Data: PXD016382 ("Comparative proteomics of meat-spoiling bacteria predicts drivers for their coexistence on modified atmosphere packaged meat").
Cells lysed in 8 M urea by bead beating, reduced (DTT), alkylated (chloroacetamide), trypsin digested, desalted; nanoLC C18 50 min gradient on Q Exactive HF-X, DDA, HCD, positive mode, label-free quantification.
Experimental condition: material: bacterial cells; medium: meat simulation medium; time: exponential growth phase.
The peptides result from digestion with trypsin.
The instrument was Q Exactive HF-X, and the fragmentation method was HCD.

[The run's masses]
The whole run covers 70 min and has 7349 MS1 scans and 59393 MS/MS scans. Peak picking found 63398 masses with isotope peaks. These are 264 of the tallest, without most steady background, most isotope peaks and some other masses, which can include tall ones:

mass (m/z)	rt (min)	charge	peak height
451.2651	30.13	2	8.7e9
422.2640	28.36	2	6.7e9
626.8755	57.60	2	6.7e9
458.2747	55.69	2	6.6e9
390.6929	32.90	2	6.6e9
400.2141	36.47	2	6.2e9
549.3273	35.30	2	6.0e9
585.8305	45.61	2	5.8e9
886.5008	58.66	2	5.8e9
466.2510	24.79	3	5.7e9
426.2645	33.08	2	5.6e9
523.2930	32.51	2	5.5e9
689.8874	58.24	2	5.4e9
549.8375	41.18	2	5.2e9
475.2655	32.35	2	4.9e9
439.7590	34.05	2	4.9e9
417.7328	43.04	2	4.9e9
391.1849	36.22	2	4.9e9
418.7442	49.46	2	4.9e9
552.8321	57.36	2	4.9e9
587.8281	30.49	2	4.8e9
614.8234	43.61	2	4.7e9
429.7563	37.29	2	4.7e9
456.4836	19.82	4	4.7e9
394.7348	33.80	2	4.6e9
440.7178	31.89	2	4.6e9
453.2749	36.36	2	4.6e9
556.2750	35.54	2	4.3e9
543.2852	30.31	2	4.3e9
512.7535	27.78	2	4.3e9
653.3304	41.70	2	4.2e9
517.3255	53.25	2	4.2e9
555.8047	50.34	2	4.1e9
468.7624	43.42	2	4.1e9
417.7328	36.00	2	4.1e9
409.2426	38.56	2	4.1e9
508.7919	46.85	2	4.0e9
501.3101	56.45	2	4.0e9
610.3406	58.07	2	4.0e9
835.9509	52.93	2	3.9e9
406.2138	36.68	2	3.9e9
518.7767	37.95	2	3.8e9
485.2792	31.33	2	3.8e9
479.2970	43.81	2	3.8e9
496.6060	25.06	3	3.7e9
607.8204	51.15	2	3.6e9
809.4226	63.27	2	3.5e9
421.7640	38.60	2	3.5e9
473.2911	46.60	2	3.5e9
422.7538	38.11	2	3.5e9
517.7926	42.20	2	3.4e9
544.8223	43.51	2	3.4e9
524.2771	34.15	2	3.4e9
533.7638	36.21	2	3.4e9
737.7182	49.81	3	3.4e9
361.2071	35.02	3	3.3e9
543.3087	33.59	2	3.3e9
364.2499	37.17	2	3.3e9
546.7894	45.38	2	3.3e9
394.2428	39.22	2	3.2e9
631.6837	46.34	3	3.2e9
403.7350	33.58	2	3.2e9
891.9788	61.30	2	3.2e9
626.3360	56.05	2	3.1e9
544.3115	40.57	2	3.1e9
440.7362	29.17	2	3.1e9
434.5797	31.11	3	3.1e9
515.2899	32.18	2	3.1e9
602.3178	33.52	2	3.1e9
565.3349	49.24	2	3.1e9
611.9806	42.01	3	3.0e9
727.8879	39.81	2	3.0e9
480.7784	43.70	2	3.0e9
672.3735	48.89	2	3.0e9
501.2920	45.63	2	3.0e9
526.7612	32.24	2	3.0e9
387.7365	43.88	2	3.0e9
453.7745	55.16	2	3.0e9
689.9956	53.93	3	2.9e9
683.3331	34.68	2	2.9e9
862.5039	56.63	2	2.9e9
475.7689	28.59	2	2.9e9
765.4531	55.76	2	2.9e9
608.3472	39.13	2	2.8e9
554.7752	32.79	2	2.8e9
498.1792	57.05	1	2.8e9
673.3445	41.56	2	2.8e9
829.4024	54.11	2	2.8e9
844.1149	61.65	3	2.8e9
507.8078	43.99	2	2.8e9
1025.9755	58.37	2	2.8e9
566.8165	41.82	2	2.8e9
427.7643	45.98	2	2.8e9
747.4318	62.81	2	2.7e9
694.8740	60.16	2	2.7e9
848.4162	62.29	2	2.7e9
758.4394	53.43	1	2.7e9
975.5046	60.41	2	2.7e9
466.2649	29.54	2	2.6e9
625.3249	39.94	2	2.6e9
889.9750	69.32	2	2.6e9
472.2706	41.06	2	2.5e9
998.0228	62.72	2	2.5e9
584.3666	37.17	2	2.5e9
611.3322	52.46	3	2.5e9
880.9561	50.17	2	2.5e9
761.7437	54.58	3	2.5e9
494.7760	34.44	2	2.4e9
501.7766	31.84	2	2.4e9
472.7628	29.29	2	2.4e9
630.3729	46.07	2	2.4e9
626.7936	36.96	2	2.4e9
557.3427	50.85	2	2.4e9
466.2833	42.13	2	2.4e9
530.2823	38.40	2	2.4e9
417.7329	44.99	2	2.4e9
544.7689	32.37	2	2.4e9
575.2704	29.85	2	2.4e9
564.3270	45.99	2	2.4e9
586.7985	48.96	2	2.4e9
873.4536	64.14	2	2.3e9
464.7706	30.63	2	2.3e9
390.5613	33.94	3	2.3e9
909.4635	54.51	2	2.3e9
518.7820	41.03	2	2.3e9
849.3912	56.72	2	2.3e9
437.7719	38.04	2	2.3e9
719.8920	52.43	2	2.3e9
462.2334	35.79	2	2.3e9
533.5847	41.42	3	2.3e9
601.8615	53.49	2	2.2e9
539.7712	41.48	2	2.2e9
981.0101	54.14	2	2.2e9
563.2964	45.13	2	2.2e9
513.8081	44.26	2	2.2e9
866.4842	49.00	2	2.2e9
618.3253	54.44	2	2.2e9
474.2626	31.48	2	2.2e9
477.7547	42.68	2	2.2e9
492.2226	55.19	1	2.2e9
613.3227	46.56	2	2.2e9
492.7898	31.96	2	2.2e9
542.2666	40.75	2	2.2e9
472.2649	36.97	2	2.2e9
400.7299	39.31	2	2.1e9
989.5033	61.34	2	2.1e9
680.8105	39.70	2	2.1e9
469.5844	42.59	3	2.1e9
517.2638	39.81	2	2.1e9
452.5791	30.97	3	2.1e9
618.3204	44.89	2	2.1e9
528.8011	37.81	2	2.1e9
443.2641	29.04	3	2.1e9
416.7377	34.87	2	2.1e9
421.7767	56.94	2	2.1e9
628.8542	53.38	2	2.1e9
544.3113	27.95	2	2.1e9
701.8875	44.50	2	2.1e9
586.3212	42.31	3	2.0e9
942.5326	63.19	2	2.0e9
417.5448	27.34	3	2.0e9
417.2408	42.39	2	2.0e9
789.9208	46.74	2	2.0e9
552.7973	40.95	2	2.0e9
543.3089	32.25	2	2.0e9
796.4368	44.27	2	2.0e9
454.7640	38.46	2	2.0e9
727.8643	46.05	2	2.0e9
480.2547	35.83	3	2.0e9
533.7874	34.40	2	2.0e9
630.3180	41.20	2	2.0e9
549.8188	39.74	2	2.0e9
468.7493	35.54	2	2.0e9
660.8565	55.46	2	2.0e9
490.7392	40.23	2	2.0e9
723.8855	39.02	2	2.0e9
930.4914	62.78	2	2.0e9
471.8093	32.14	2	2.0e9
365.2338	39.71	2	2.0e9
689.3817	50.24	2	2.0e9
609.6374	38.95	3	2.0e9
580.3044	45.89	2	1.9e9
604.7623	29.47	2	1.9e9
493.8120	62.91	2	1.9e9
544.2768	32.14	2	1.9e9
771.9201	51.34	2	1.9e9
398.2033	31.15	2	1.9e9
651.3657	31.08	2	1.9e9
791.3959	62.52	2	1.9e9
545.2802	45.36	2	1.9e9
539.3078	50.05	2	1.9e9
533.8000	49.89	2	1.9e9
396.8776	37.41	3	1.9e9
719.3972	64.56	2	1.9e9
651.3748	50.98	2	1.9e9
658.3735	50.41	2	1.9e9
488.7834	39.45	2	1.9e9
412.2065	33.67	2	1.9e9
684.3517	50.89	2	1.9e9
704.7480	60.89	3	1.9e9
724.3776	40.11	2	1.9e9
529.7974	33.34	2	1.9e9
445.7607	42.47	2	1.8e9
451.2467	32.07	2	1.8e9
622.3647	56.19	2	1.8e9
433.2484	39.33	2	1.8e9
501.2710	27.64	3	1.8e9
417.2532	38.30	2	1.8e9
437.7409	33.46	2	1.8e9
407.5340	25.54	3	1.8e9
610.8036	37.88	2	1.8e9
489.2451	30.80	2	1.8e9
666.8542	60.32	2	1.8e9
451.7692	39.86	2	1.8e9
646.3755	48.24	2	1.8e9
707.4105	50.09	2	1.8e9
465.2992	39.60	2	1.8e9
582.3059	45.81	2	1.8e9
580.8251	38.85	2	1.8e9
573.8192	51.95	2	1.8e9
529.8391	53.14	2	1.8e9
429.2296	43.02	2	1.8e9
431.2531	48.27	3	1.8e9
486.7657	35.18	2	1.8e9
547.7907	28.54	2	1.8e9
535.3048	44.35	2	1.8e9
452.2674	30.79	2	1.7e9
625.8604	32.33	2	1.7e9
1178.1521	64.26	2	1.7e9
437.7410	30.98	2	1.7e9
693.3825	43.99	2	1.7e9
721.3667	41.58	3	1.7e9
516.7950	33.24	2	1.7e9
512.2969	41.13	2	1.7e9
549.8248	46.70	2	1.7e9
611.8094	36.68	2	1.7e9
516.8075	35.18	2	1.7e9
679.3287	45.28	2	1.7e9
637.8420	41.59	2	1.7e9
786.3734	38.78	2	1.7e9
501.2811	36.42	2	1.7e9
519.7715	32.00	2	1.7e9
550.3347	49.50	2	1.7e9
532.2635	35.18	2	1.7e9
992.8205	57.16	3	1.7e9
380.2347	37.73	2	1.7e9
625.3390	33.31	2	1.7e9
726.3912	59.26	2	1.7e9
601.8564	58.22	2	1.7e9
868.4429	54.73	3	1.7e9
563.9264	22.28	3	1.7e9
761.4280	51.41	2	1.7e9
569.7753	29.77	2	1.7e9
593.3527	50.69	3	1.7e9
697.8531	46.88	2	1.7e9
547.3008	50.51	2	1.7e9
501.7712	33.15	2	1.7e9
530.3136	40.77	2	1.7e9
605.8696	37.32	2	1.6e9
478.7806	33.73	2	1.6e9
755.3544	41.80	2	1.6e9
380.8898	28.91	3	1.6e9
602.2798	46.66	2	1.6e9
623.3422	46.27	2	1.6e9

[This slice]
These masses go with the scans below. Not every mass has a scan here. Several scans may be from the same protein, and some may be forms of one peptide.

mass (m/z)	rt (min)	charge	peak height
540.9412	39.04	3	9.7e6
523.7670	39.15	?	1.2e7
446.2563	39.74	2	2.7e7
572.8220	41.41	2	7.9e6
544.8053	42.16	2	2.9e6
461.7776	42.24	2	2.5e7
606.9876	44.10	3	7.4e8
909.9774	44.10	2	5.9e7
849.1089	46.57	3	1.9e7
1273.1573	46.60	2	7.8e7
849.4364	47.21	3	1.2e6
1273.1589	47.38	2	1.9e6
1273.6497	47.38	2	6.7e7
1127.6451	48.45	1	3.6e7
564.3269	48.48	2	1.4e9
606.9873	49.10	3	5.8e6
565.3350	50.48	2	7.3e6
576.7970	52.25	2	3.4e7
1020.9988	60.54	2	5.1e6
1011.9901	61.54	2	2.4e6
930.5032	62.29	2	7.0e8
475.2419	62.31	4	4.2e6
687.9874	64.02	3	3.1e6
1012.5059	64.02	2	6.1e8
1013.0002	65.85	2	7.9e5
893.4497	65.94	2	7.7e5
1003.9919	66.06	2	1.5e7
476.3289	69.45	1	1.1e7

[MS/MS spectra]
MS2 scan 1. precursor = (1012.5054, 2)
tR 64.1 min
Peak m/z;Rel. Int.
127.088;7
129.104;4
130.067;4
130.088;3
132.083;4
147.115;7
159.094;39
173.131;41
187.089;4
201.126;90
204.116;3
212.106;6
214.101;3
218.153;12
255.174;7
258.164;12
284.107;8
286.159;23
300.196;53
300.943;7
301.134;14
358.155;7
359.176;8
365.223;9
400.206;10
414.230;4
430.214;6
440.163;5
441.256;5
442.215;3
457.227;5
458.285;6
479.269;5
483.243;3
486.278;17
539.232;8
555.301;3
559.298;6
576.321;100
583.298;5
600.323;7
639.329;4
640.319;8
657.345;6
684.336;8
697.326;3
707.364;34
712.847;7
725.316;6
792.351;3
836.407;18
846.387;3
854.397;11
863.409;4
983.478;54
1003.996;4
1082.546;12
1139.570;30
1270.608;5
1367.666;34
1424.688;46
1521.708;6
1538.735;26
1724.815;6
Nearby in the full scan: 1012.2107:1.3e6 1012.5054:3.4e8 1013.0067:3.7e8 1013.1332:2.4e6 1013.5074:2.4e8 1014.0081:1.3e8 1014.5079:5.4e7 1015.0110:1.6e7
Match: TVVWNGPMGVFEMPNFAK (0.99)
From: Phosphoglycerate kinase (pgk, A0A9Q3SV66)
Annotated peaks:
* 576.321 = y5
* 201.126 = b2
* 983.478 = y8
* 300.196 = b3
* 1424.688 = y13
* 173.131 = a2
* 159.094 = immonium W
* 707.364 = y6
* 1367.666 = y12
* 1139.570 = y10
* 1538.735 = y14
* 286.159 = int. VW
* 836.407 = y7
* 486.278 = b4
* 301.134 = int. WN
* 1082.546 = y9
* 218.153 = y2
* 258.164 = int. VW-CO
* 854.397 = y15-NH3^2+
* 400.206 = int. VWN
* 365.223 = y3
* 640.319 = b6-NH3
* 684.336 = y12^2+
* 359.176 = int. PNF
* 358.155 = int. WNG
* 712.847 = y13^2+
* 600.323 = b5
* 147.115 = y1
* 657.345 = b6
* 1724.815 = y15
* 458.285 = a4
* 1521.708 = y14-NH3
* 212.106 = int. PN
* 559.298 = y5-NH3
* 430.214 = int. PNFA
* 457.227 = int. VWNG
* 583.298 = b5-NH3
* 1270.608 = y11
* 479.269 = y4
* 639.329 = b6-H2O
* 129.104 = y1-H2O
* 1003.996 = p-NH3^2+
* 130.088 = y1-NH3

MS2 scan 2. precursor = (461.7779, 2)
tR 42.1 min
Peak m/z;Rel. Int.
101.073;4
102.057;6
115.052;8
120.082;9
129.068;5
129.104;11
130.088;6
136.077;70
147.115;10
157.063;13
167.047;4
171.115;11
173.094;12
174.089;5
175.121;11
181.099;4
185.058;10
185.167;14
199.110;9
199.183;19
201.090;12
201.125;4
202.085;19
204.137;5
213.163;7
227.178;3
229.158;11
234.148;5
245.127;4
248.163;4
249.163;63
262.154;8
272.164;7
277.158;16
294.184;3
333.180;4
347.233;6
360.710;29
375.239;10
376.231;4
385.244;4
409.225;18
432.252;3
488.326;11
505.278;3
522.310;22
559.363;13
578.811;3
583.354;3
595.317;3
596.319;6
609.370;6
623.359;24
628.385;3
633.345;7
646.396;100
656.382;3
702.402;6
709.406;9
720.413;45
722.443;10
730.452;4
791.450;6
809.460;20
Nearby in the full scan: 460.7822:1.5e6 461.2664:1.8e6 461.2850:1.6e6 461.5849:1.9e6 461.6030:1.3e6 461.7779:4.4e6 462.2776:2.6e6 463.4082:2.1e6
Match: LYSALISR (0.99)
From: Kinase (C122C_1044, A0A9Q3XSU6)
Annotated peaks:
* 646.396 = y6
* 136.077 = immonium Y
* 249.163 = a2
* 809.460 = y7
* 199.183 = int. LI-CO
* 277.158 = b2
* 559.363 = y5
* 175.121 = y1
* 488.326 = y4
* 375.239 = y3
* 262.154 = y2
* 272.164 = int. SAL
* 791.450 = y7-H2O
* 245.127 = y2-NH3
* 201.125 = int. IS
* 628.385 = y6-H2O
* 227.178 = int. LI

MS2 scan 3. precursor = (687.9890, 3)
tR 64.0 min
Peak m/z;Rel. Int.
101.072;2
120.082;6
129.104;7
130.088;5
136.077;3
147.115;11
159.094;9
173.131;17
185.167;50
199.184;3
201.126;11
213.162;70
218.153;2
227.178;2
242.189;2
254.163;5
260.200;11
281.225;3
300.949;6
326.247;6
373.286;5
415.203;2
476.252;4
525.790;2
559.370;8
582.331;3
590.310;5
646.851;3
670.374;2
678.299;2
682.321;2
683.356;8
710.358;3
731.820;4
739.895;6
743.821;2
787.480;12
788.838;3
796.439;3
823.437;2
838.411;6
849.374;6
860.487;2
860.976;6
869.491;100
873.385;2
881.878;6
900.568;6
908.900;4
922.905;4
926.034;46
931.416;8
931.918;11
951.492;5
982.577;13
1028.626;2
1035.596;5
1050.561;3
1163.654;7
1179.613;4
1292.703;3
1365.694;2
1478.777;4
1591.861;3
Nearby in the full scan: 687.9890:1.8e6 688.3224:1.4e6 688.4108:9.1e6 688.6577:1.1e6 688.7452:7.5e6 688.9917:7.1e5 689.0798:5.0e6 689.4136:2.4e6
Match: TVVWNGPMGVFEMPNFAK with a calcium ion in place of two protons (+37.947 Da); the site is not settled (0.40); alternatively another sequence or form (0.60)
From: Phosphoglycerate kinase (pgk, A0A9Q3SV66), if the peptide is right
Annotated peaks:
* 173.131 = a2
* 201.126 = b2
* 147.115 = y1
* 931.918 = y16^2+ isotope
* 159.094 = immonium W
* 931.416 = y16^2+
* 129.104 = y1-H2O
* 120.082 = immonium F
* 881.878 = y15^2+
* 130.088 = y1-NH3
* 731.820 = y13^2+
* 922.905 = y16-NH3^2+
* 788.838 = y14^2+
* 218.153 = y2

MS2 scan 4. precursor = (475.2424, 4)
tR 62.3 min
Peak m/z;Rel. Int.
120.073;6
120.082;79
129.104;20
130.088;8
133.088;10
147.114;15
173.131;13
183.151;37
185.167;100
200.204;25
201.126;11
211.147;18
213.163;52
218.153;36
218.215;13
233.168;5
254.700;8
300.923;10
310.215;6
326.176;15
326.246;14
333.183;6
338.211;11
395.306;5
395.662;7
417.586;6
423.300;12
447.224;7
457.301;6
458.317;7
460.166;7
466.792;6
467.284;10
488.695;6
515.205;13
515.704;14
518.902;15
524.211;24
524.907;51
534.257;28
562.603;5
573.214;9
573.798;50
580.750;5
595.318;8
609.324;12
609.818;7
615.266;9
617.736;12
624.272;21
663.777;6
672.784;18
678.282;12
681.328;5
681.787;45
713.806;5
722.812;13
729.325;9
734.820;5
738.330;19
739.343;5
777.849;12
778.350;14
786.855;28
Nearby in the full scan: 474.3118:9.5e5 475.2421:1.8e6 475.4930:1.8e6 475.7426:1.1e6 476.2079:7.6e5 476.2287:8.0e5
Match: LVLPIDSLAADAFSNDAK and a calcium ion in place of two protons (+37.947 Da), position not fixed by the fragments (0.45); alternatively LVLPIDSIAADAFSNDAK with a calcium ion in place of two protons (+37.947 Da); the site is not settled (0.45)
These differ only by I and L, which have the same mass.
From: Phosphoglycerate kinase (pgk, A0A9Q3SV66)
Annotated peaks, assuming the first:
* 185.167 = a2
* 120.082 = immonium F
* 213.163 = b2
* 681.787 = y13^2+
* 183.151 = int. LP-CO
* 218.153 = y2
* 534.257 = y5
* 786.855 = y15^2+
* 524.211 = y10^2+
* 624.272 = y12^2+
* 129.104 = y1-H2O
* 738.330 = y14^2+
* 211.147 = int. LP
* 672.784 = y13-H2O^2+
* 147.114 = y1
* 326.176 = int. PID
* 326.246 = b3
* 515.704 = y10-NH3^2+
* 778.350 = y15-NH3^2+
* 515.205 = y10-H2O^2+
* 423.300 = b4
* 777.849 = y15-H2O^2+
* 201.126 = y2-NH3
* 615.266 = y12-H2O^2+
* 729.325 = y14-H2O^2+
* 130.088 = y1-NH3
* 447.224 = y4
* 333.183 = y3
* 310.215 = int. VLP
* 488.695 = y9^2+
* 580.750 = y11^2+
* 395.306 = a4
* 681.328 = y6

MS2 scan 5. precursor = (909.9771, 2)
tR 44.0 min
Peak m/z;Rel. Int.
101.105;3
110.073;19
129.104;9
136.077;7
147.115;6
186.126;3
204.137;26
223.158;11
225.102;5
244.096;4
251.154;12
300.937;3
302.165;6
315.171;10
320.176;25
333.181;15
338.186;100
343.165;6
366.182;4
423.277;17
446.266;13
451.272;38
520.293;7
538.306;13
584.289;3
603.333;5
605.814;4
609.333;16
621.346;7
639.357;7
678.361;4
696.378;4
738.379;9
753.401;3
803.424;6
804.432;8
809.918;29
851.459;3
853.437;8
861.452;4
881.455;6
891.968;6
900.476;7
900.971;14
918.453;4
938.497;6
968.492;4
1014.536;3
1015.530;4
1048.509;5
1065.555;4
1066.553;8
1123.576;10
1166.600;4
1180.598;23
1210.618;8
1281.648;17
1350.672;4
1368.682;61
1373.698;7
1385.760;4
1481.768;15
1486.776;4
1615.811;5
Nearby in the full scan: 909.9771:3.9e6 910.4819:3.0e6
Match: LSHISTGGGASLEYLEGK (0.99)
From: Phosphoglycerate kinase (pgk, A0A9Q3SV66)
Annotated peaks:
* 338.186 = b3
* 1368.682 = y14
* 451.272 = b4
* 809.918 = y16^2+
* 204.137 = y2
* 320.176 = b3-H2O
* 1180.598 = y12
* 110.073 = immonium H
* 423.277 = a4
* 1281.648 = y13
* 609.333 = y5
* 333.181 = y3
* 1481.768 = y15
* 900.971 = p-H2O^2+
* 538.306 = b5
* 446.266 = y4
* 251.154 = int. HI
* 223.158 = int. HI-CO
* 315.171 = y3-H2O
* 1123.576 = y11
* 129.104 = y1-H2O
* 738.379 = y6
* 1210.618 = b13
* 1066.553 = y10
* 853.437 = y17^2+
* 136.077 = immonium Y
* 621.346 = b6-H2O
* 520.293 = b5-H2O
* 639.357 = b6
* 1373.698 = b14
* 147.115 = y1
* 881.455 = b10
* 938.497 = y8
* 225.102 = int. SH
* 1615.811 = b16
* 1486.776 = b15
* 1350.672 = y14-H2O
* 968.492 = b11
* 605.814 = b13^2+
* 696.378 = b7
* 678.361 = b7-H2O
* 753.401 = b8
* 186.126 = y2-H2O
* 851.459 = y7

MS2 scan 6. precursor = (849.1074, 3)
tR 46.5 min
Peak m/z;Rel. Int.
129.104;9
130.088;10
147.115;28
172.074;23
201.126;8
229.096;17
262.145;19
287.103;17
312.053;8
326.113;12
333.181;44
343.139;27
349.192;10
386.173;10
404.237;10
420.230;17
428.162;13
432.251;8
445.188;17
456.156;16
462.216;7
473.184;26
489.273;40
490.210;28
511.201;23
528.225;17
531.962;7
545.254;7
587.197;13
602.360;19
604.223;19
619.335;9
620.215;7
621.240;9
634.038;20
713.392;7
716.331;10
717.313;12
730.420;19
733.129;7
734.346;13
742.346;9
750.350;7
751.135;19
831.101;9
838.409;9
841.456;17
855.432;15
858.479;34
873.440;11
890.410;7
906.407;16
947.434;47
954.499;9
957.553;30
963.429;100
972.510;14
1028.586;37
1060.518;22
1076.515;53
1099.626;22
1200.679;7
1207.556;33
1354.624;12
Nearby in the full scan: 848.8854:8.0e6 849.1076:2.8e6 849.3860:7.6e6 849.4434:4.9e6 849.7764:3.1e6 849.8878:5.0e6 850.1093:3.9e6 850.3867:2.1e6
Match: VTENGGTTIVGGGDSTAAVQQLGVADK (0.99)
From: Phosphoglycerate kinase (pgk, A0A9Q3SV66)
Annotated peaks:
* 333.181 = y3
* 489.273 = y5
* 1028.586 = y10
* 858.479 = y8
* 957.553 = y9
* 147.115 = y1
* 1099.626 = y11
* 602.360 = y6
* 262.145 = y2
* 730.420 = y7
* 287.103 = int. GGGD
* 841.456 = y8-NH3
* 855.432 = b9-H2O
* 972.510 = b10
* 873.440 = b9
* 130.088 = y1-NH3
* 129.104 = y1-H2O
* 954.499 = b10-H2O
* 742.346 = b8-H2O
* 432.251 = y4
* 201.126 = b2
* 713.392 = y7-NH3
* 1200.679 = y12
Probable co-eluting peptide: NGGNFM[+15.9949]IGGDDAQAWK, 2+, precursor 848.88. Ions: b2 172.074, b3 229.096, b4 343.139, y3 404.237, b5 490.210, y8 890.410, y9 947.434, y10 1060.518, y11 1207.556, y12 1354.624

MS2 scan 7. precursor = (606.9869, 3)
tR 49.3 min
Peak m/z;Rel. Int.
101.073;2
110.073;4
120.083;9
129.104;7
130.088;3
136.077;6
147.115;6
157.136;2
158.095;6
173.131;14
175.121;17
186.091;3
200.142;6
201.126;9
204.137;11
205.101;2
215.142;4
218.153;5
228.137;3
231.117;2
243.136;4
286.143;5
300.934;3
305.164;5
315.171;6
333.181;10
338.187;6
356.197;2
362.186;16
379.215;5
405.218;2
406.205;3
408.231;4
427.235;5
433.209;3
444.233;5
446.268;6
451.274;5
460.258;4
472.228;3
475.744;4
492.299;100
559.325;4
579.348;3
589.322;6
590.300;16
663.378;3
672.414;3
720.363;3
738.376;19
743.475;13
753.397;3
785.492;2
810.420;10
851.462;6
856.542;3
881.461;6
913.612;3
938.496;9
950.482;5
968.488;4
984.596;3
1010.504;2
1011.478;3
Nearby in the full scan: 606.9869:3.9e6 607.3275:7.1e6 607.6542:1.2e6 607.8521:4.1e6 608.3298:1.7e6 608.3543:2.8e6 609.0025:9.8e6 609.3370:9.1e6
Same neutral mass as scan 5, in a different charge state, but 5 min later. Shared peaks include that scan's b11, y1, y2, y3, y4, y6, y7 and y8.
Match: LSHISTGGGASLEYLEGK (0.99)
From: Phosphoglycerate kinase (pgk, A0A9Q3SV66)
Annotated peaks:
* 738.376 = y6
* 173.131 = a2
* 204.137 = y2
* 810.420 = b9
* 333.181 = y3
* 201.126 = b2
* 938.496 = y8
* 129.104 = y1-H2O
* 136.077 = immonium Y
* 338.187 = b3
* 851.462 = y7
* 315.171 = y3-H2O
* 881.461 = b10
* 147.115 = y1
* 446.268 = y4
* 950.482 = b11-H2O
* 451.274 = b4
* 110.073 = immonium H
* 968.488 = b11
* 475.744 = b11-H2O^2+
* 753.397 = b8
* 720.363 = y6-H2O
* 406.205 = int. LEY
* 186.091 = int. GGA
* 130.088 = y1-NH3

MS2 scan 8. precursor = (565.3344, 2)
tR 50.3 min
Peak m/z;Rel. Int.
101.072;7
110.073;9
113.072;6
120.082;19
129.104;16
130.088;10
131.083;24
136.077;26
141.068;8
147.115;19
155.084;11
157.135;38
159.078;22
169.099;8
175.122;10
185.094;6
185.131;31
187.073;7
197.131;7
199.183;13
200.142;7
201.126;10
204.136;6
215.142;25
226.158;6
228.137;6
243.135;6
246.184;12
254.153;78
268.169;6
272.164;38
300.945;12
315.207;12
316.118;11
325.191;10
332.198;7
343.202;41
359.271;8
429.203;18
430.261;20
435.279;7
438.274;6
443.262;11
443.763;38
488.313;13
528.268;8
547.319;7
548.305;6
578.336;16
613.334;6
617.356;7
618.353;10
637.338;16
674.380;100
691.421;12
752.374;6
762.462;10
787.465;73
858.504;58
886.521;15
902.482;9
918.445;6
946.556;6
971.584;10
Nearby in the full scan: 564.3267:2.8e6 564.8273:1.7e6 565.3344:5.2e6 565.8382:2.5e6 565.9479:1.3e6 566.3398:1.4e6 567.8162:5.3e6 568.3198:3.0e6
Match: GTLAIGEELVK (0.99)
From: Phosphoglycerate kinase (pgk, A0A9Q3SV66)
Annotated peaks:
* 674.380 = y6
* 254.153 = b3-H2O
* 787.465 = y7
* 858.504 = y8
* 343.202 = b4
* 272.164 = b3
* 215.142 = int. TL
* 131.083 = a2
* 159.078 = b2
* 147.115 = y1
* 429.203 = int. IGEE
* 129.104 = y1-H2O
* 488.313 = y4
* 315.207 = a4
* 246.184 = y2
* 316.118 = int. GEE
* 971.584 = y9
* 130.088 = y1-NH3
* 325.191 = b4-H2O
* 141.068 = b2-H2O
* 359.271 = y3
* 617.356 = y5
* 187.073 = int. GE
* 197.131 = int. TL-H2O
* 243.135 = int. EL
* 438.274 = b5-H2O
Probable co-eluting peptide: ALSPAIFVQGK, 2+, precursor 565.84. Ions: b2 185.131, y2 204.136, y3 332.198, y5 578.336, y6 691.421, y7 762.462

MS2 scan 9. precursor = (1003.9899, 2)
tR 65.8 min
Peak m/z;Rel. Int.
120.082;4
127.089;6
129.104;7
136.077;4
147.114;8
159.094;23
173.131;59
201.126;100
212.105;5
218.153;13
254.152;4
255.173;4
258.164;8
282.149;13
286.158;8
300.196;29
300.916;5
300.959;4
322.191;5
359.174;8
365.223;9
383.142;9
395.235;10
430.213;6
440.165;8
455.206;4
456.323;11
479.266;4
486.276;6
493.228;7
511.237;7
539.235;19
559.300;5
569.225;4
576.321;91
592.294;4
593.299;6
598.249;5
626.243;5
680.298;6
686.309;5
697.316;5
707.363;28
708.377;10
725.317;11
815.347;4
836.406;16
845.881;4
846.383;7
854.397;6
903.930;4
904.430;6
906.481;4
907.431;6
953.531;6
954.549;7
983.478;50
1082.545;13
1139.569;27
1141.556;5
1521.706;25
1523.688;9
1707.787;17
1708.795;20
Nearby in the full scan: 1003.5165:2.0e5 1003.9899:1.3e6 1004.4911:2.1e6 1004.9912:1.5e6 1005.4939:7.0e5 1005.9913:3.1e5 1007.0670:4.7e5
Against scan 1, the neutral mass is about 17.03 Da lighter. Recurring here: that scan's y3, y4, y5, y6, y7, y8, y9 and y10. Moved by the same mass: scan 1's y14 to 1521.706, y15 to 1707.787.
Match: TVVWN[-17.0265]GPMGVFEMPNFAK (0.70); alternatively another sequence or form (0.30)
From: Phosphoglycerate kinase (pgk, A0A9Q3SV66), if the peptide is right
Annotated peaks:
* 201.126 = b2
* 576.321 = y5
* 173.131 = a2
* 983.478 = y8
* 300.196 = b3
* 707.363 = y6
* 1139.569 = y10
* 1521.706 = y14
* 159.094 = immonium W
* 1708.795 = y15 isotope
* 1707.787 = y15
* 836.406 = y7
* 218.153 = y2
* 1082.545 = y9
* 365.223 = y3
* 383.142 = int. N[-17.0265]GPM
* 147.114 = y1
* 258.164 = int. VW-CO
* 286.158 = int. VW
* 359.174 = int. PNF
* 129.104 = y1-H2O
* 846.383 = y15-NH3^2+ isotope
* 430.213 = int. PNFA
* 854.397 = y15^2+
* 904.430 = y16^2+ isotope
* 486.276 = b4
* 907.431 = b9-H2O
* 559.300 = y5-NH3
* 212.105 = int. PN
* 479.266 = y4
* 845.881 = y15-NH3^2+
* 120.082 = immonium F
* 903.930 = y16^2+

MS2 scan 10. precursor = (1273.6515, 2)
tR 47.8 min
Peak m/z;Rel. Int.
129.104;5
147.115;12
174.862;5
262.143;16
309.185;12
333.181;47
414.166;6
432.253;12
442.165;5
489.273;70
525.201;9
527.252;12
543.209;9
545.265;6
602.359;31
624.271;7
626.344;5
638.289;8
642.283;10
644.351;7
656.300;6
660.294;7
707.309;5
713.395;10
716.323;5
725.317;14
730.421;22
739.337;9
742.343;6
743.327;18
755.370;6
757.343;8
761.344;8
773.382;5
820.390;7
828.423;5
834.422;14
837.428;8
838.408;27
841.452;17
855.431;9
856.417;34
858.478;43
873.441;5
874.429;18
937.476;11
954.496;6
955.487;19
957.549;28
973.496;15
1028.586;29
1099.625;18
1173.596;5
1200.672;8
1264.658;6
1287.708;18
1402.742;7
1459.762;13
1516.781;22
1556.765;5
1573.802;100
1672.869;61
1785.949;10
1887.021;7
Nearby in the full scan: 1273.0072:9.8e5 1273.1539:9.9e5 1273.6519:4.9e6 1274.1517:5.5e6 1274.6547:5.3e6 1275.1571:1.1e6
Against scan 6, this peptide measures about 0.99 Da heavier. The peaks in common include that scan's y5, y6, y7, y8, y9, y10, y11 and y12. Moved by the same mass: that scan's b9 to 874.429, b10 to 973.496.
Match: VTEN[+0.9840]GGTTIVGGGDSTAAVQQLGVADK (0.90)
From: Phosphoglycerate kinase (pgk, A0A9Q3SV66)
Annotated peaks:
* 1573.802 = y17
* 489.273 = y5
* 1672.869 = y18
* 333.181 = y3
* 858.478 = y8
* 856.417 = b9-H2O
* 602.359 = y6
* 1028.586 = y10
* 957.549 = y9
* 1516.781 = y16
* 730.421 = y7
* 955.487 = b10-H2O
* 1287.708 = y13
* 874.429 = b9
* 743.327 = b8-H2O
* 1099.625 = y11
* 841.452 = y8-NH3
* 262.143 = y2
* 973.496 = b10
* 1459.762 = y15
* 432.253 = y4
* 147.115 = y1
* 642.283 = b7-H2O
* 1785.949 = y19
* 713.395 = y7-NH3
* 1200.672 = y12
* 761.344 = b8
* 644.351 = y13^2+
* 660.294 = b7
* 1887.021 = y20
* 1402.742 = y14
* 1173.596 = y25^2+
* 1556.765 = y17-NH3
* 129.104 = y1-H2O
* 828.423 = y18-NH3^2+

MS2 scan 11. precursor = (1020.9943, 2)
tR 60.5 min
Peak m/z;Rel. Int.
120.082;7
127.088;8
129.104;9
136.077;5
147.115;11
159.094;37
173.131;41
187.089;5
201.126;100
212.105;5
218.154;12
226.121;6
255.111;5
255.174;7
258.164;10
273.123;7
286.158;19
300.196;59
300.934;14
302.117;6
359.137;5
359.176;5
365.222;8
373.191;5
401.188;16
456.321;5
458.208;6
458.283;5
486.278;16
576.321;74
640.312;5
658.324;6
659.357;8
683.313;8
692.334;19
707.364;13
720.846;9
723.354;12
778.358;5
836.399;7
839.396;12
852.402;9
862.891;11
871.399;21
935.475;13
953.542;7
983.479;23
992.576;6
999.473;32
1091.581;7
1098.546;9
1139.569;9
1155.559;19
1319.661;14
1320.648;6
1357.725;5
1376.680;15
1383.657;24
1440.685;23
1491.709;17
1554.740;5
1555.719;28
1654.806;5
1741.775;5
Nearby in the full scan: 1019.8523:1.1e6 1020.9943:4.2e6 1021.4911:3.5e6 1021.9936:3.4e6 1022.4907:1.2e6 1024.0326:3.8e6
Relative to scan 1, the neutral mass is about 16.98 Da heavier. The peaks in common include scan 1's b2, b3, b4, y1, y2, y3 and y5. Shifted by that mass: scan 1's y14 to 1555.719, y15 to 1741.775.
Match: TVVWN[+0.9840]GPMGVFEM[+15.9949]PNFAK (0.90); alternatively TVVWN[+0.9840]GPM[+15.9949]GVFEMPNFAK (0.10)
The peaks do not settle the modification site.
From: Phosphoglycerate kinase (pgk, A0A9Q3SV66)
Annotated peaks, assuming the first:
* 201.126 = b2
* 576.321 = y5
* 300.196 = b3
* 173.131 = a2
* 159.094 = immonium W
* 999.473 = y8
* 1555.719 = y14
* 1383.657 = y12
* 1440.685 = y13
* 871.399 = y15^2+
* 286.158 = int. VW
* 1155.559 = y10
* 692.334 = y12^2+
* 1491.709 = y14-CH4SO
* 486.278 = b4
* 401.188 = int. VWN[+0.9840]
* 1376.680 = y13-CH4SO
* 1319.661 = y12-CH4SO
* 935.475 = y8-CH4SO
* 839.396 = y15-CH4SO^2+
* 723.354 = y6
* 218.154 = y2
* 147.115 = y1
* 862.891 = y15-NH3^2+
* 258.164 = int. VW-CO
* 852.402 = y7
* 720.846 = y13^2+
* 1098.546 = y9
* 129.104 = y1-H2O
* 365.222 = y3
* 659.357 = y6-CH4SO
* 120.082 = immonium F
* 302.117 = int. WN[+0.9840]
* 458.208 = int. VWN[+0.9840]G
* 658.324 = b6
* 640.312 = b6-H2O
* 1741.775 = y15
* 778.358 = y14^2+
* 458.283 = a4
* 359.176 = int. PNF
* 212.105 = int. PN
* 359.137 = int. WN[+0.9840]G

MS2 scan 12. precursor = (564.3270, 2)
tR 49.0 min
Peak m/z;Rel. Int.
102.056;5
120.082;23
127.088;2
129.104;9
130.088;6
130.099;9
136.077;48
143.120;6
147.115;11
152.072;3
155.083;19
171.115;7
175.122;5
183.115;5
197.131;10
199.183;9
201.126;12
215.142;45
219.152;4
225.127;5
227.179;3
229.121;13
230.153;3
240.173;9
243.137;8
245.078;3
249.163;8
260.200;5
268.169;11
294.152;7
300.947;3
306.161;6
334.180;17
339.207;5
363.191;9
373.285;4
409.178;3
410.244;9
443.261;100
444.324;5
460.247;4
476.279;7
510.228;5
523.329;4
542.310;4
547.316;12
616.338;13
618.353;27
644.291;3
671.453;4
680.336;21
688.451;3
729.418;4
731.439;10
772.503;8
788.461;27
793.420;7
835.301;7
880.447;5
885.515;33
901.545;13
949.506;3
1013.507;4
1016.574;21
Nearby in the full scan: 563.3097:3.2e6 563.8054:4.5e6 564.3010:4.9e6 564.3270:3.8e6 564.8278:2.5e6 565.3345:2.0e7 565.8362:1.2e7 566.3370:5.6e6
Match: ELPGIAAISEK (0.99)
From: Phosphoglycerate kinase (pgk, A0A9Q3SV66)
Annotated peaks:
* 443.261 = y9^2+
* 215.142 = a2
* 885.515 = y9
* 618.353 = y6
* 788.461 = y8
* 155.083 = int. PG
* 201.126 = int. IS
* 547.316 = y5
* 147.115 = y1
* 268.169 = int. LPG
* 731.439 = y7
* 363.191 = y3
* 129.104 = y1-H2O
* 410.244 = int. PGIAA
* 243.137 = b2
* 476.279 = y4
* 171.115 = int. GI
* 143.120 = int. GI-CO
* 130.088 = y1-NH3
* 339.207 = int. PGIA
* 183.115 = int. IS-H2O
* 102.056 = a1
* 225.127 = b2-H2O
* 523.329 = int. PGIAAI
* 127.088 = int. PG-CO

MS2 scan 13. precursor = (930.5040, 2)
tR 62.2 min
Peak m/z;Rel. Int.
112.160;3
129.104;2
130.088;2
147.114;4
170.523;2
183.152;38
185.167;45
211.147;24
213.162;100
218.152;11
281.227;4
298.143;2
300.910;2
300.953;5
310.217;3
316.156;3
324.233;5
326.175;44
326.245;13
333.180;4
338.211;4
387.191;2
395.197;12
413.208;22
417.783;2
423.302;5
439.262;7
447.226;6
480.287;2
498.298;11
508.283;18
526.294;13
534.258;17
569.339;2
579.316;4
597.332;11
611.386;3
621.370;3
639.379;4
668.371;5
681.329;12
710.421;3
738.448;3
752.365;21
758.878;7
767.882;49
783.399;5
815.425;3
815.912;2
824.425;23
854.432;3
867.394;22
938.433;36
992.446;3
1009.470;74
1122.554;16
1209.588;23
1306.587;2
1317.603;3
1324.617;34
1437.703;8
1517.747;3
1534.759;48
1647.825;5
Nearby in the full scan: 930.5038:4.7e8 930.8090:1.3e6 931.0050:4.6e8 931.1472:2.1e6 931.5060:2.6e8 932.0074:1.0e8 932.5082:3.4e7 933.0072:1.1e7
Match: LVLPIDSLAADAFSNDAK (0.50); alternatively LVLPIDSIAADAFSNDAK (0.50)
These differ only by I and L, which have the same mass.
From: Phosphoglycerate kinase (pgk, A0A9Q3SV66)
Annotated peaks, assuming the first:
* 213.162 = b2
* 1009.470 = y10
* 767.882 = y15^2+
* 1534.759 = y15
* 185.167 = a2
* 326.175 = int. PID
* 183.152 = int. LP-CO
* 938.433 = y9
* 1324.617 = y13
* 211.147 = int. LP
* 824.425 = y16^2+
* 1209.588 = y12
* 867.394 = y8
* 413.208 = int. PIDS
* 752.365 = y7
* 534.258 = y5
* 1122.554 = y11
* 526.294 = int. PIDSL
* 326.245 = b3
* 681.329 = y6
* 218.152 = y2
* 597.332 = int. PIDSLA
* 1437.703 = y14
* 758.878 = y15-H2O^2+
* 439.262 = int. LPID
* 447.226 = y4
* 423.302 = b4
* 324.233 = int. LPI
* 147.114 = y1
* 333.180 = y3
* 738.448 = b7
* 815.425 = y16-H2O^2+
* 992.446 = y10-NH3
* 310.217 = int. VLP
* 316.156 = y3-NH3
* 129.104 = y1-H2O
* 387.191 = int. DSLA
* 815.912 = y16-NH3^2+
* 130.088 = y1-NH3

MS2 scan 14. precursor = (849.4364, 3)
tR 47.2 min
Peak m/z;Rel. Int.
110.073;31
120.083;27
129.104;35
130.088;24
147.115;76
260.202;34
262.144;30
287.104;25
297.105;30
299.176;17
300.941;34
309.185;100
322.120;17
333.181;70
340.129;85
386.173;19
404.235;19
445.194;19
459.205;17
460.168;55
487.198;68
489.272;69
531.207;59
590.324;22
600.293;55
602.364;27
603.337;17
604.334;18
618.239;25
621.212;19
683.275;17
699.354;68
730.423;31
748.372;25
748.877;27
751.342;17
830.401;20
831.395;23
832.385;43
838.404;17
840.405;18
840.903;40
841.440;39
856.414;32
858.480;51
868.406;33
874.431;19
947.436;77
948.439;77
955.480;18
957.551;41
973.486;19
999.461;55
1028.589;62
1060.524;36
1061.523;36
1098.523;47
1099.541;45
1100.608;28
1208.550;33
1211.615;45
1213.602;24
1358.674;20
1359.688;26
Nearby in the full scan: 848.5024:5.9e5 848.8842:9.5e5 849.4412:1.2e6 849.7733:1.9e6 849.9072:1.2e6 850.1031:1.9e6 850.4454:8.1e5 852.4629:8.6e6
Same neutral mass as scan 10, in a different charge state. Recurring here: that scan's y2, y3, y5, y6, y7, y8, y9 and y10.
Match: VTEN[+0.9840]GGTTIVGGGDSTAAVQQLGVADK (0.80); alternatively another sequence or form (0.20)
From: Phosphoglycerate kinase (pgk, A0A9Q3SV66), if the peptide is right
Annotated peaks:
* 147.115 = y1
* 333.181 = y3
* 489.272 = y5
* 1028.589 = y10
* 858.480 = y8
* 957.551 = y9
* 841.440 = y8-NH3
* 129.104 = y1-H2O
* 856.414 = b9-H2O
* 730.423 = y7
* 262.144 = y2
* 602.364 = y6
* 287.104 = int. GGGD
* 130.088 = y1-NH3
* 874.431 = b9
* 973.486 = b10
* 445.194 = b4
* 955.480 = b10-H2O
* 299.176 = int. AVQ

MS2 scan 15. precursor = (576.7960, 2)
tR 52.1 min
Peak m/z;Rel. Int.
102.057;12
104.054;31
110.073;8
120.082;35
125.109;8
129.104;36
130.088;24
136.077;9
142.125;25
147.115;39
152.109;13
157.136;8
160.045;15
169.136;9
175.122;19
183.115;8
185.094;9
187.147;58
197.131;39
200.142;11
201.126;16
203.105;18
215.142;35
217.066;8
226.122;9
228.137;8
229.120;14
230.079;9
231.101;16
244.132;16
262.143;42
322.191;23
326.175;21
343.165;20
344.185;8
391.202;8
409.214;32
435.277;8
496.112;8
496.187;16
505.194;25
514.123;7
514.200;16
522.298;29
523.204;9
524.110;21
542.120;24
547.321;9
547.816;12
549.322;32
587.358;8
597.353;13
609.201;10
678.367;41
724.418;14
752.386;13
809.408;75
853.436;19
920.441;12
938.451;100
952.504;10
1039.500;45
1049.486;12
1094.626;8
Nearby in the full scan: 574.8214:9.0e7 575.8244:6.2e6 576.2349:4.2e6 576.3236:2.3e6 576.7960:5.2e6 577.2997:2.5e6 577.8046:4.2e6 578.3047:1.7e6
Match: LTEMENLFR (0.99)
From: Kinase (C122C_1044, A0A9Q3XSU6)
Annotated peaks:
* 938.451 = y7
* 809.408 = y6
* 187.147 = a2
* 1039.500 = y8
* 678.367 = y5
* 197.131 = b2-H2O
* 215.142 = b2
* 120.082 = immonium F
* 549.322 = y4
* 104.054 = immonium M
* 322.191 = y2
* 326.175 = b3-H2O
* 175.122 = y1
* 203.105 = int. TE-CO
* 231.101 = int. TE
* 920.441 = y7-H2O
* 102.057 = immonium E
* 200.142 = int. NL-CO
* 228.137 = int. NL
* 435.277 = y3
* 344.185 = b3

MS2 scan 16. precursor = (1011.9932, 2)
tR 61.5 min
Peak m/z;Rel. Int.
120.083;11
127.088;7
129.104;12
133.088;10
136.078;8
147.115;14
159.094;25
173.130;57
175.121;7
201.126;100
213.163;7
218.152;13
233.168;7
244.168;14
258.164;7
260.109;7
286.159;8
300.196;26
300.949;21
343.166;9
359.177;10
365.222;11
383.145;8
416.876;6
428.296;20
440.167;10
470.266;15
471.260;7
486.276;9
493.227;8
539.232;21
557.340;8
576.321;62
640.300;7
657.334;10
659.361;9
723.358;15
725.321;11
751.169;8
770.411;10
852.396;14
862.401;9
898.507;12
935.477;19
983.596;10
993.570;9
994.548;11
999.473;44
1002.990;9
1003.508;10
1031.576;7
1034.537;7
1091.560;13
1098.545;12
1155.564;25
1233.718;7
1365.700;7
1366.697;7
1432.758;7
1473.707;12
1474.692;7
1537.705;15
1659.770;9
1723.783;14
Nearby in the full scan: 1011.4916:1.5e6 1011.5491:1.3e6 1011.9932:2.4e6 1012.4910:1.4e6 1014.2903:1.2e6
Compared with scan 1, this peptide measures about 1.02 Da lighter. The peaks in common include scan 1's b2, b3, b4, y1, y2, y3 and y5. Moved by the same mass: scan 1's y14 to 1537.705, y15 to 1723.783.
Match: TVVWN[-17.0265]GPMGVFEM[+15.9949]PNFAK (0.60); alternatively another sequence or form (0.40)
From: Phosphoglycerate kinase (pgk, A0A9Q3SV66), if the peptide is right
Annotated peaks:
* 201.126 = b2
* 576.321 = y5
* 173.130 = a2
* 999.473 = y8
* 300.196 = b3
* 1155.564 = y10
* 159.094 = immonium W
* 935.477 = y8-CH4SO
* 723.358 = y6
* 1537.705 = y14
* 852.396 = y7
* 1723.783 = y15
* 147.115 = y1
* 218.152 = y2
* 1091.560 = y10-CH4SO
* 1473.707 = y14-CH4SO
* 1098.545 = y9
* 129.104 = y1-H2O
* 365.222 = y3
* 120.083 = immonium F
* 359.177 = int. PNF
* 486.276 = b4
* 862.401 = y15^2+
* 1002.990 = p-H2O^2+
* 659.361 = y6-CH4SO
* 286.159 = int. VW
* 383.145 = int. N[-17.0265]GPM
* 258.164 = int. VW-CO
* 1034.537 = y9-CH4SO

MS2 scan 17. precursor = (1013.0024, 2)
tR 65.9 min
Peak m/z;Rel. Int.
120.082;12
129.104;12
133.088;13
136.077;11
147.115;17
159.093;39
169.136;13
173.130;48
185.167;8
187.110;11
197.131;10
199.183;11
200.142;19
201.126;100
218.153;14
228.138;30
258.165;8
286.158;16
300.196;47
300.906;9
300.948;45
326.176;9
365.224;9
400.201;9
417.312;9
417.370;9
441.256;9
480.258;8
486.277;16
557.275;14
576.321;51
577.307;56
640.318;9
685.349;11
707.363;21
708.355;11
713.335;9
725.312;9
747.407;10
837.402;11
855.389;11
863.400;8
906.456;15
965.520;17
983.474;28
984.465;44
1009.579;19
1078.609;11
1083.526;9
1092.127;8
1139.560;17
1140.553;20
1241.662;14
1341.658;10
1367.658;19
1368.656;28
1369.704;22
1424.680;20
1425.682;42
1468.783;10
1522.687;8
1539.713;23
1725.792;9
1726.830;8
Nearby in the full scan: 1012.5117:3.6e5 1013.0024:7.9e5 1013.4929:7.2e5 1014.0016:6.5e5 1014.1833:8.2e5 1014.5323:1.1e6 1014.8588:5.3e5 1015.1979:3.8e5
Compared with scan 1, this peptide measures about 0.99 Da heavier. Recurring here: scan 1's b2, b3, b4, y1, y2 and y3. Shifted by that mass: scan 1's y4 to 480.258, y5 to 577.307, y6 to 708.355, y7 to 837.402, y8 to 984.465.
Match: TVVWNGPMGVFEMPN[+0.9840]FAK (0.85); alternatively another sequence or form (0.15)
From: Phosphoglycerate kinase (pgk, A0A9Q3SV66)
Annotated peaks:
* 201.126 = b2
* 577.307 = y5
* 173.130 = a2
* 300.196 = b3
* 984.465 = y8
* 1425.682 = y13
* 159.093 = immonium W
* 1368.656 = y12
* 1539.713 = y14
* 1140.553 = y10
* 200.142 = y2-H2O
* 147.115 = y1
* 486.277 = b4
* 286.158 = int. VW
* 218.153 = y2
* 120.082 = immonium F
* 129.104 = y1-H2O
* 837.402 = y7
* 708.355 = y6
* 400.201 = int. VWN
* 1083.526 = y9
* 713.335 = y13^2+
* 365.224 = y3
* 640.318 = b6-NH3
* 1725.792 = y15
* 863.400 = y15^2+
* 258.165 = int. VW-CO
* 480.258 = y4
* 1522.687 = y14-NH3

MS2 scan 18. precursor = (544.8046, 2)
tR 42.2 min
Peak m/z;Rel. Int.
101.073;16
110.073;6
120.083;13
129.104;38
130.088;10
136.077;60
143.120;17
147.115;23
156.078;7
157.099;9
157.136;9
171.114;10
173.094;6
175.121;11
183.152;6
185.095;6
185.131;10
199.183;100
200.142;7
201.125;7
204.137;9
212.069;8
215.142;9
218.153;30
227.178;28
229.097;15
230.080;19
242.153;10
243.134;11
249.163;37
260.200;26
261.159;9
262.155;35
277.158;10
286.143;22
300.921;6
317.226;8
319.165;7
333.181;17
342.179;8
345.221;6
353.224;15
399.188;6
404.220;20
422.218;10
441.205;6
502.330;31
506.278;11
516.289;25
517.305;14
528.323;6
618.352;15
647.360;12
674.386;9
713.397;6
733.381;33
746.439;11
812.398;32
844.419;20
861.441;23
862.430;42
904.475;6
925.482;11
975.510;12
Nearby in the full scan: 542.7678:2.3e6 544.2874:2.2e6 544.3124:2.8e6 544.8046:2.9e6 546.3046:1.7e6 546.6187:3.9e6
Match: LLQ[+0.9840]DTLADAK (0.99)
From: Phosphoglycerate kinase (pgk, A0A9Q3SV66)
Annotated peaks:
* 199.183 = a2
* 862.430 = y8
* 129.104 = y1-H2O
* 733.381 = y7
* 218.153 = y2
* 227.178 = b2
* 147.115 = y1
* 844.419 = y8-H2O
* 404.220 = y4
* 333.181 = y3
* 618.352 = y6
* 517.305 = y5
* 975.510 = y9
* 130.088 = y1-NH3
* 201.125 = y2-NH3
* 200.142 = y2-H2O

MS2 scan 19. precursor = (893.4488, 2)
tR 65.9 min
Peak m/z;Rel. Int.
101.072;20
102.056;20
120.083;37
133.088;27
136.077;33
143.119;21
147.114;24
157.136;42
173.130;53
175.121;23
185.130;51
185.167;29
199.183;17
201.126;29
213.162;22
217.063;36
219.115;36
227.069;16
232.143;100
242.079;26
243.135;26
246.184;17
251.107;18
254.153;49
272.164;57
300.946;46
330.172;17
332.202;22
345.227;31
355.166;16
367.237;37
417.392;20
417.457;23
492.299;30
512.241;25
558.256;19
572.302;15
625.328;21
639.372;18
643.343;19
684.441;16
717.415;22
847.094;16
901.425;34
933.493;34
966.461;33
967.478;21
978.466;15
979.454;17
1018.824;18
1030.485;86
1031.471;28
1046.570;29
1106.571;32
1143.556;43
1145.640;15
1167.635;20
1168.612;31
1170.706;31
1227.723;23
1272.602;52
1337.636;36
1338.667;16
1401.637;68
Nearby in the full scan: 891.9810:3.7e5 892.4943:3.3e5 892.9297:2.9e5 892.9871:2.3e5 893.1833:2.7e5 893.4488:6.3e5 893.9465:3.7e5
Match: ALSIEEIEDM[+15.9949]FFIGR (0.99)
From: Kinase (C122C_1044, A0A9Q3XSU6)
Annotated peaks:
* 232.143 = y2
* 1030.485 = y8
* 1401.637 = y11
* 272.164 = b3
* 173.130 = int. LS-CO
* 1272.602 = y10
* 185.130 = b2
* 254.153 = b3-H2O
* 1143.556 = y9
* 157.136 = a2
* 120.083 = immonium F
* 367.237 = b4-H2O
* 901.425 = y7
* 345.227 = y3
* 492.299 = y4
* 201.126 = int. LS
* 243.135 = int. IE
* 175.121 = y1
* 625.328 = b6-H2O
* 102.056 = immonium E
* 643.343 = b6
* 639.372 = y5

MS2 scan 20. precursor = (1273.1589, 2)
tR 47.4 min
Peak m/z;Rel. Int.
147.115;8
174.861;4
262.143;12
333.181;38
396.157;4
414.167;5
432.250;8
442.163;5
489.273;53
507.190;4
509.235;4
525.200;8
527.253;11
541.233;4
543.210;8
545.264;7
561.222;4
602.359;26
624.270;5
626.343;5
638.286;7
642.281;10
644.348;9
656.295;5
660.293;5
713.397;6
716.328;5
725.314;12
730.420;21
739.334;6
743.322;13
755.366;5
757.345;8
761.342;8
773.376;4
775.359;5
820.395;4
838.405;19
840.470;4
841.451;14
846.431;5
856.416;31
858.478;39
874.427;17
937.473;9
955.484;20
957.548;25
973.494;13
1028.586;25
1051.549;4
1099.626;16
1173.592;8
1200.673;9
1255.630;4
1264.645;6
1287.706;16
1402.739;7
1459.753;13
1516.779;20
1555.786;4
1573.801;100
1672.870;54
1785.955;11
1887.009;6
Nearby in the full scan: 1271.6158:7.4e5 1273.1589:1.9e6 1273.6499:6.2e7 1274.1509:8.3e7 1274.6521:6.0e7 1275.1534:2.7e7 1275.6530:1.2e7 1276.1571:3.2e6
Same neutral mass as scan 6, at another charge. Recurring here: scan 6's y5, y6, y7, y8, y9, y10, y11 and y12.
Match: VTENGGTTIVGGGDSTAAVQQLGVADK (0.99)
From: Phosphoglycerate kinase (pgk, A0A9Q3SV66)
Annotated peaks:
* 1573.801 = y17
* 1672.870 = y18
* 489.273 = y5
* 858.478 = y8
* 333.181 = y3
* 856.416 = b9-NH3
* 602.359 = y6
* 1028.586 = y10
* 957.548 = y9
* 730.420 = y7
* 1516.779 = y16
* 955.484 = b10-NH3
* 1099.626 = y11
* 1287.706 = y13
* 841.451 = y8-NH3
* 1459.753 = y15
* 262.143 = y2
* 1785.955 = y19
* 642.281 = b7-NH3
* 1200.673 = y12
* 432.250 = y4
* 147.115 = y1
* 1402.739 = y14
* 713.397 = y7-NH3
* 1887.009 = y20
* 1264.645 = p-NH3^2+
* 840.470 = y8-H2O
* 1051.549 = y23^2+
* 541.233 = b6-NH3
* 1555.786 = y17-H2O

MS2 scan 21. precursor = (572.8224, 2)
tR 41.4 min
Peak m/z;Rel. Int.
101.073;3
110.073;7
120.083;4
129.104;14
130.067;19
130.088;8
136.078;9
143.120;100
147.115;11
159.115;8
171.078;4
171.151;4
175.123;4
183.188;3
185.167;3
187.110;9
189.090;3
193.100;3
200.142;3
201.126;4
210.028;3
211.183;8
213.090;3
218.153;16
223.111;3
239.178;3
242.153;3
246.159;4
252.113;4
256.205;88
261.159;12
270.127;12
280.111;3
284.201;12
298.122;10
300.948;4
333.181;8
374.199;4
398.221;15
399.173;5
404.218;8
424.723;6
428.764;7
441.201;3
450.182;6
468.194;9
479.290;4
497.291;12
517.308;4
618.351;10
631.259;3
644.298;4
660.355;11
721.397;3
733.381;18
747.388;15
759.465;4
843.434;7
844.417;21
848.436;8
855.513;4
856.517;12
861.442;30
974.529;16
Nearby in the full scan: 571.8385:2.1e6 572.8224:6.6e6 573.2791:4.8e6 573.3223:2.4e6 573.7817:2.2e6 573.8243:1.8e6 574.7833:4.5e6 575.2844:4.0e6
Against scan 18, this peptide measures about 56.04 Da heavier. The peaks in common include scan 18's y1, y2, y3, y4, y5, y6 and y7.
Match: [+57.0215]-LLQDTLADAK (0.85); alternatively another sequence or form (0.15)
From: Phosphoglycerate kinase (pgk, A0A9Q3SV66)
Annotated peaks:
* 143.120 = a1
* 256.205 = a2
* 861.442 = y8
* 844.417 = y8-NH3
* 733.381 = y7
* 974.529 = y9
* 218.153 = y2
* 129.104 = y1-H2O
* 284.201 = b2
* 147.115 = y1
* 618.351 = y6
* 333.181 = y3
* 130.088 = y1-NH3
* 404.218 = y4
* 843.434 = y8-H2O
* 517.308 = y5
* 201.126 = y2-NH3
* 101.073 = immonium Q
* 242.153 = int. LQ
* 200.142 = y2-H2O

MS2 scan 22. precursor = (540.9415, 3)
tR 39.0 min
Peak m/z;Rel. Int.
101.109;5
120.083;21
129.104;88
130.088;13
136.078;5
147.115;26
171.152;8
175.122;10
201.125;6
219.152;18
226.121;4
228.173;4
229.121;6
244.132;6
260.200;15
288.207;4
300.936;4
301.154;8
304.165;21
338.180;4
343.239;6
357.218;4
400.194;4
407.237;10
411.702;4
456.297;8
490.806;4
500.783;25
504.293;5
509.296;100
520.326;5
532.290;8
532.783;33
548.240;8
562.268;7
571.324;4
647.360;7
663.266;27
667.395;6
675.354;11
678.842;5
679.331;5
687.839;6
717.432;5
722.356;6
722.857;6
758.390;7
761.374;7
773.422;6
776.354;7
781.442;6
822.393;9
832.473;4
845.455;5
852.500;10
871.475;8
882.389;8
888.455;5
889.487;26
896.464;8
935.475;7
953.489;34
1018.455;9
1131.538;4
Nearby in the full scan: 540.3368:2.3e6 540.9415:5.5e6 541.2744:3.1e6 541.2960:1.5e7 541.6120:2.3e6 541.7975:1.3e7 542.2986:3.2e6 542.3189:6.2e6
Match: VFDKINQIDEDER (0.99)
From: Kinase (C122C_1044, A0A9Q3XSU6)
Annotated peaks:
* 663.266 = y5
* 120.083 = immonium F
* 304.165 = y2
* 219.152 = a2
* 175.122 = y1
* 1018.455 = y8
* 548.240 = y4
* 776.354 = y6
* 761.374 = y12^2+
* 687.839 = y11^2+
* 679.331 = y11-NH3^2+
* 845.455 = b7
* 101.109 = immonium K
* 678.842 = y11-H2O^2+
* 1131.538 = y9
Probable co-eluting peptide: KGDNFIM[+15.9949]LK, 2+, precursor 541.30. Ions: y1 147.115, y2 260.200, b3 301.154, y3 407.237, y4 520.326, b5 562.268, y5 667.395, b6 675.354, y6 781.442, b7 822.393, y7 896.464, b8 935.475, y8 953.489

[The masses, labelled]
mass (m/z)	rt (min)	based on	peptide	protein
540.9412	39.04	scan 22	VFDKINQIDEDER	Kinase (A0A9Q3XSU6)
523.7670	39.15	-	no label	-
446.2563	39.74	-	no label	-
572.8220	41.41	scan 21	[+57.0215]-LLQDTLADAK	pgk
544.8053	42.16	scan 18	LLQ[+0.9840]DTLADAK	pgk
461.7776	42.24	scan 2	LYSALISR	Kinase (A0A9Q3XSU6)
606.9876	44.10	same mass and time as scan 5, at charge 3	LSHISTGGGASLEYLEGK	pgk
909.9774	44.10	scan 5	LSHISTGGGASLEYLEGK	pgk
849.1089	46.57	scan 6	VTENGGTTIVGGGDSTAAVQQLGVADK	pgk
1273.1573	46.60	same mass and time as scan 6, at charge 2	VTENGGTTIVGGGDSTAAVQQLGVADK	pgk
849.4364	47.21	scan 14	VTEN[+0.9840]GGTTIVGGGDSTAAVQQLGVADK (uncertain)	pgk, if the peptide is right
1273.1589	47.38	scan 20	VTENGGTTIVGGGDSTAAVQQLGVADK	pgk
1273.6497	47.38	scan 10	VTEN[+0.9840]GGTTIVGGGDSTAAVQQLGVADK	pgk
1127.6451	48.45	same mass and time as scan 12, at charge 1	ELPGIAAISEK	pgk
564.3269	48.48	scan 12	ELPGIAAISEK	pgk
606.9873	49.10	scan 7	LSHISTGGGASLEYLEGK	pgk
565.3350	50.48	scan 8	GTLAIGEELVK	pgk
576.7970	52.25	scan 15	LTEMENLFR	Kinase (A0A9Q3XSU6)
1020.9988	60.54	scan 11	TVVWN[+0.9840]GPMGVFEM[+15.9949]PNFAK (site uncertain)	pgk
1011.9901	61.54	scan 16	TVVWN[-17.0265]GPMGVFEM[+15.9949]PNFAK (uncertain)	pgk, if the peptide is right
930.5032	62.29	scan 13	LVLPIDSLAADAFSNDAK (I or L uncertain)	pgk
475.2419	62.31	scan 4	LVLPIDSLAADAFSNDAK with a calcium ion in place of two protons (+37.947 Da) (unlocalised) (I or L uncertain)	pgk
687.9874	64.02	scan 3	TVVWNGPMGVFEMPNFAK plus a calcium ion in place of two protons (+37.947 Da), site not determined (only a guess)	pgk, if the peptide is right
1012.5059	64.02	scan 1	TVVWNGPMGVFEMPNFAK	pgk
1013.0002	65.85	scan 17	TVVWNGPMGVFEMPN[+0.9840]FAK	pgk
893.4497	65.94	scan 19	ALSIEEIEDM[+15.9949]FFIGR	Kinase (A0A9Q3XSU6)
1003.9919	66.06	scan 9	TVVWN[-17.0265]GPMGVFEMPNFAK (uncertain)	pgk, if the peptide is right
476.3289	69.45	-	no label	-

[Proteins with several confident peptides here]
- Scans 1, 4, 5, 6, 7, 8, 10, 11, 12, 13, 17, 18, 20 and 21: 7 peptides of Phosphoglycerate kinase (pgk, A0A9Q3SV66). These scans cover residues 268-285 and 311-405 of its 405 residues. Scans 3, 9, 14 and 16 may belong here too.
- Scans 2, 15, 19 and 22: 4 peptides of Kinase (C122C_1044, A0A9Q3XSU6). These scans cover residues 17-24, 26-40 and 78-99 of its 99 residues.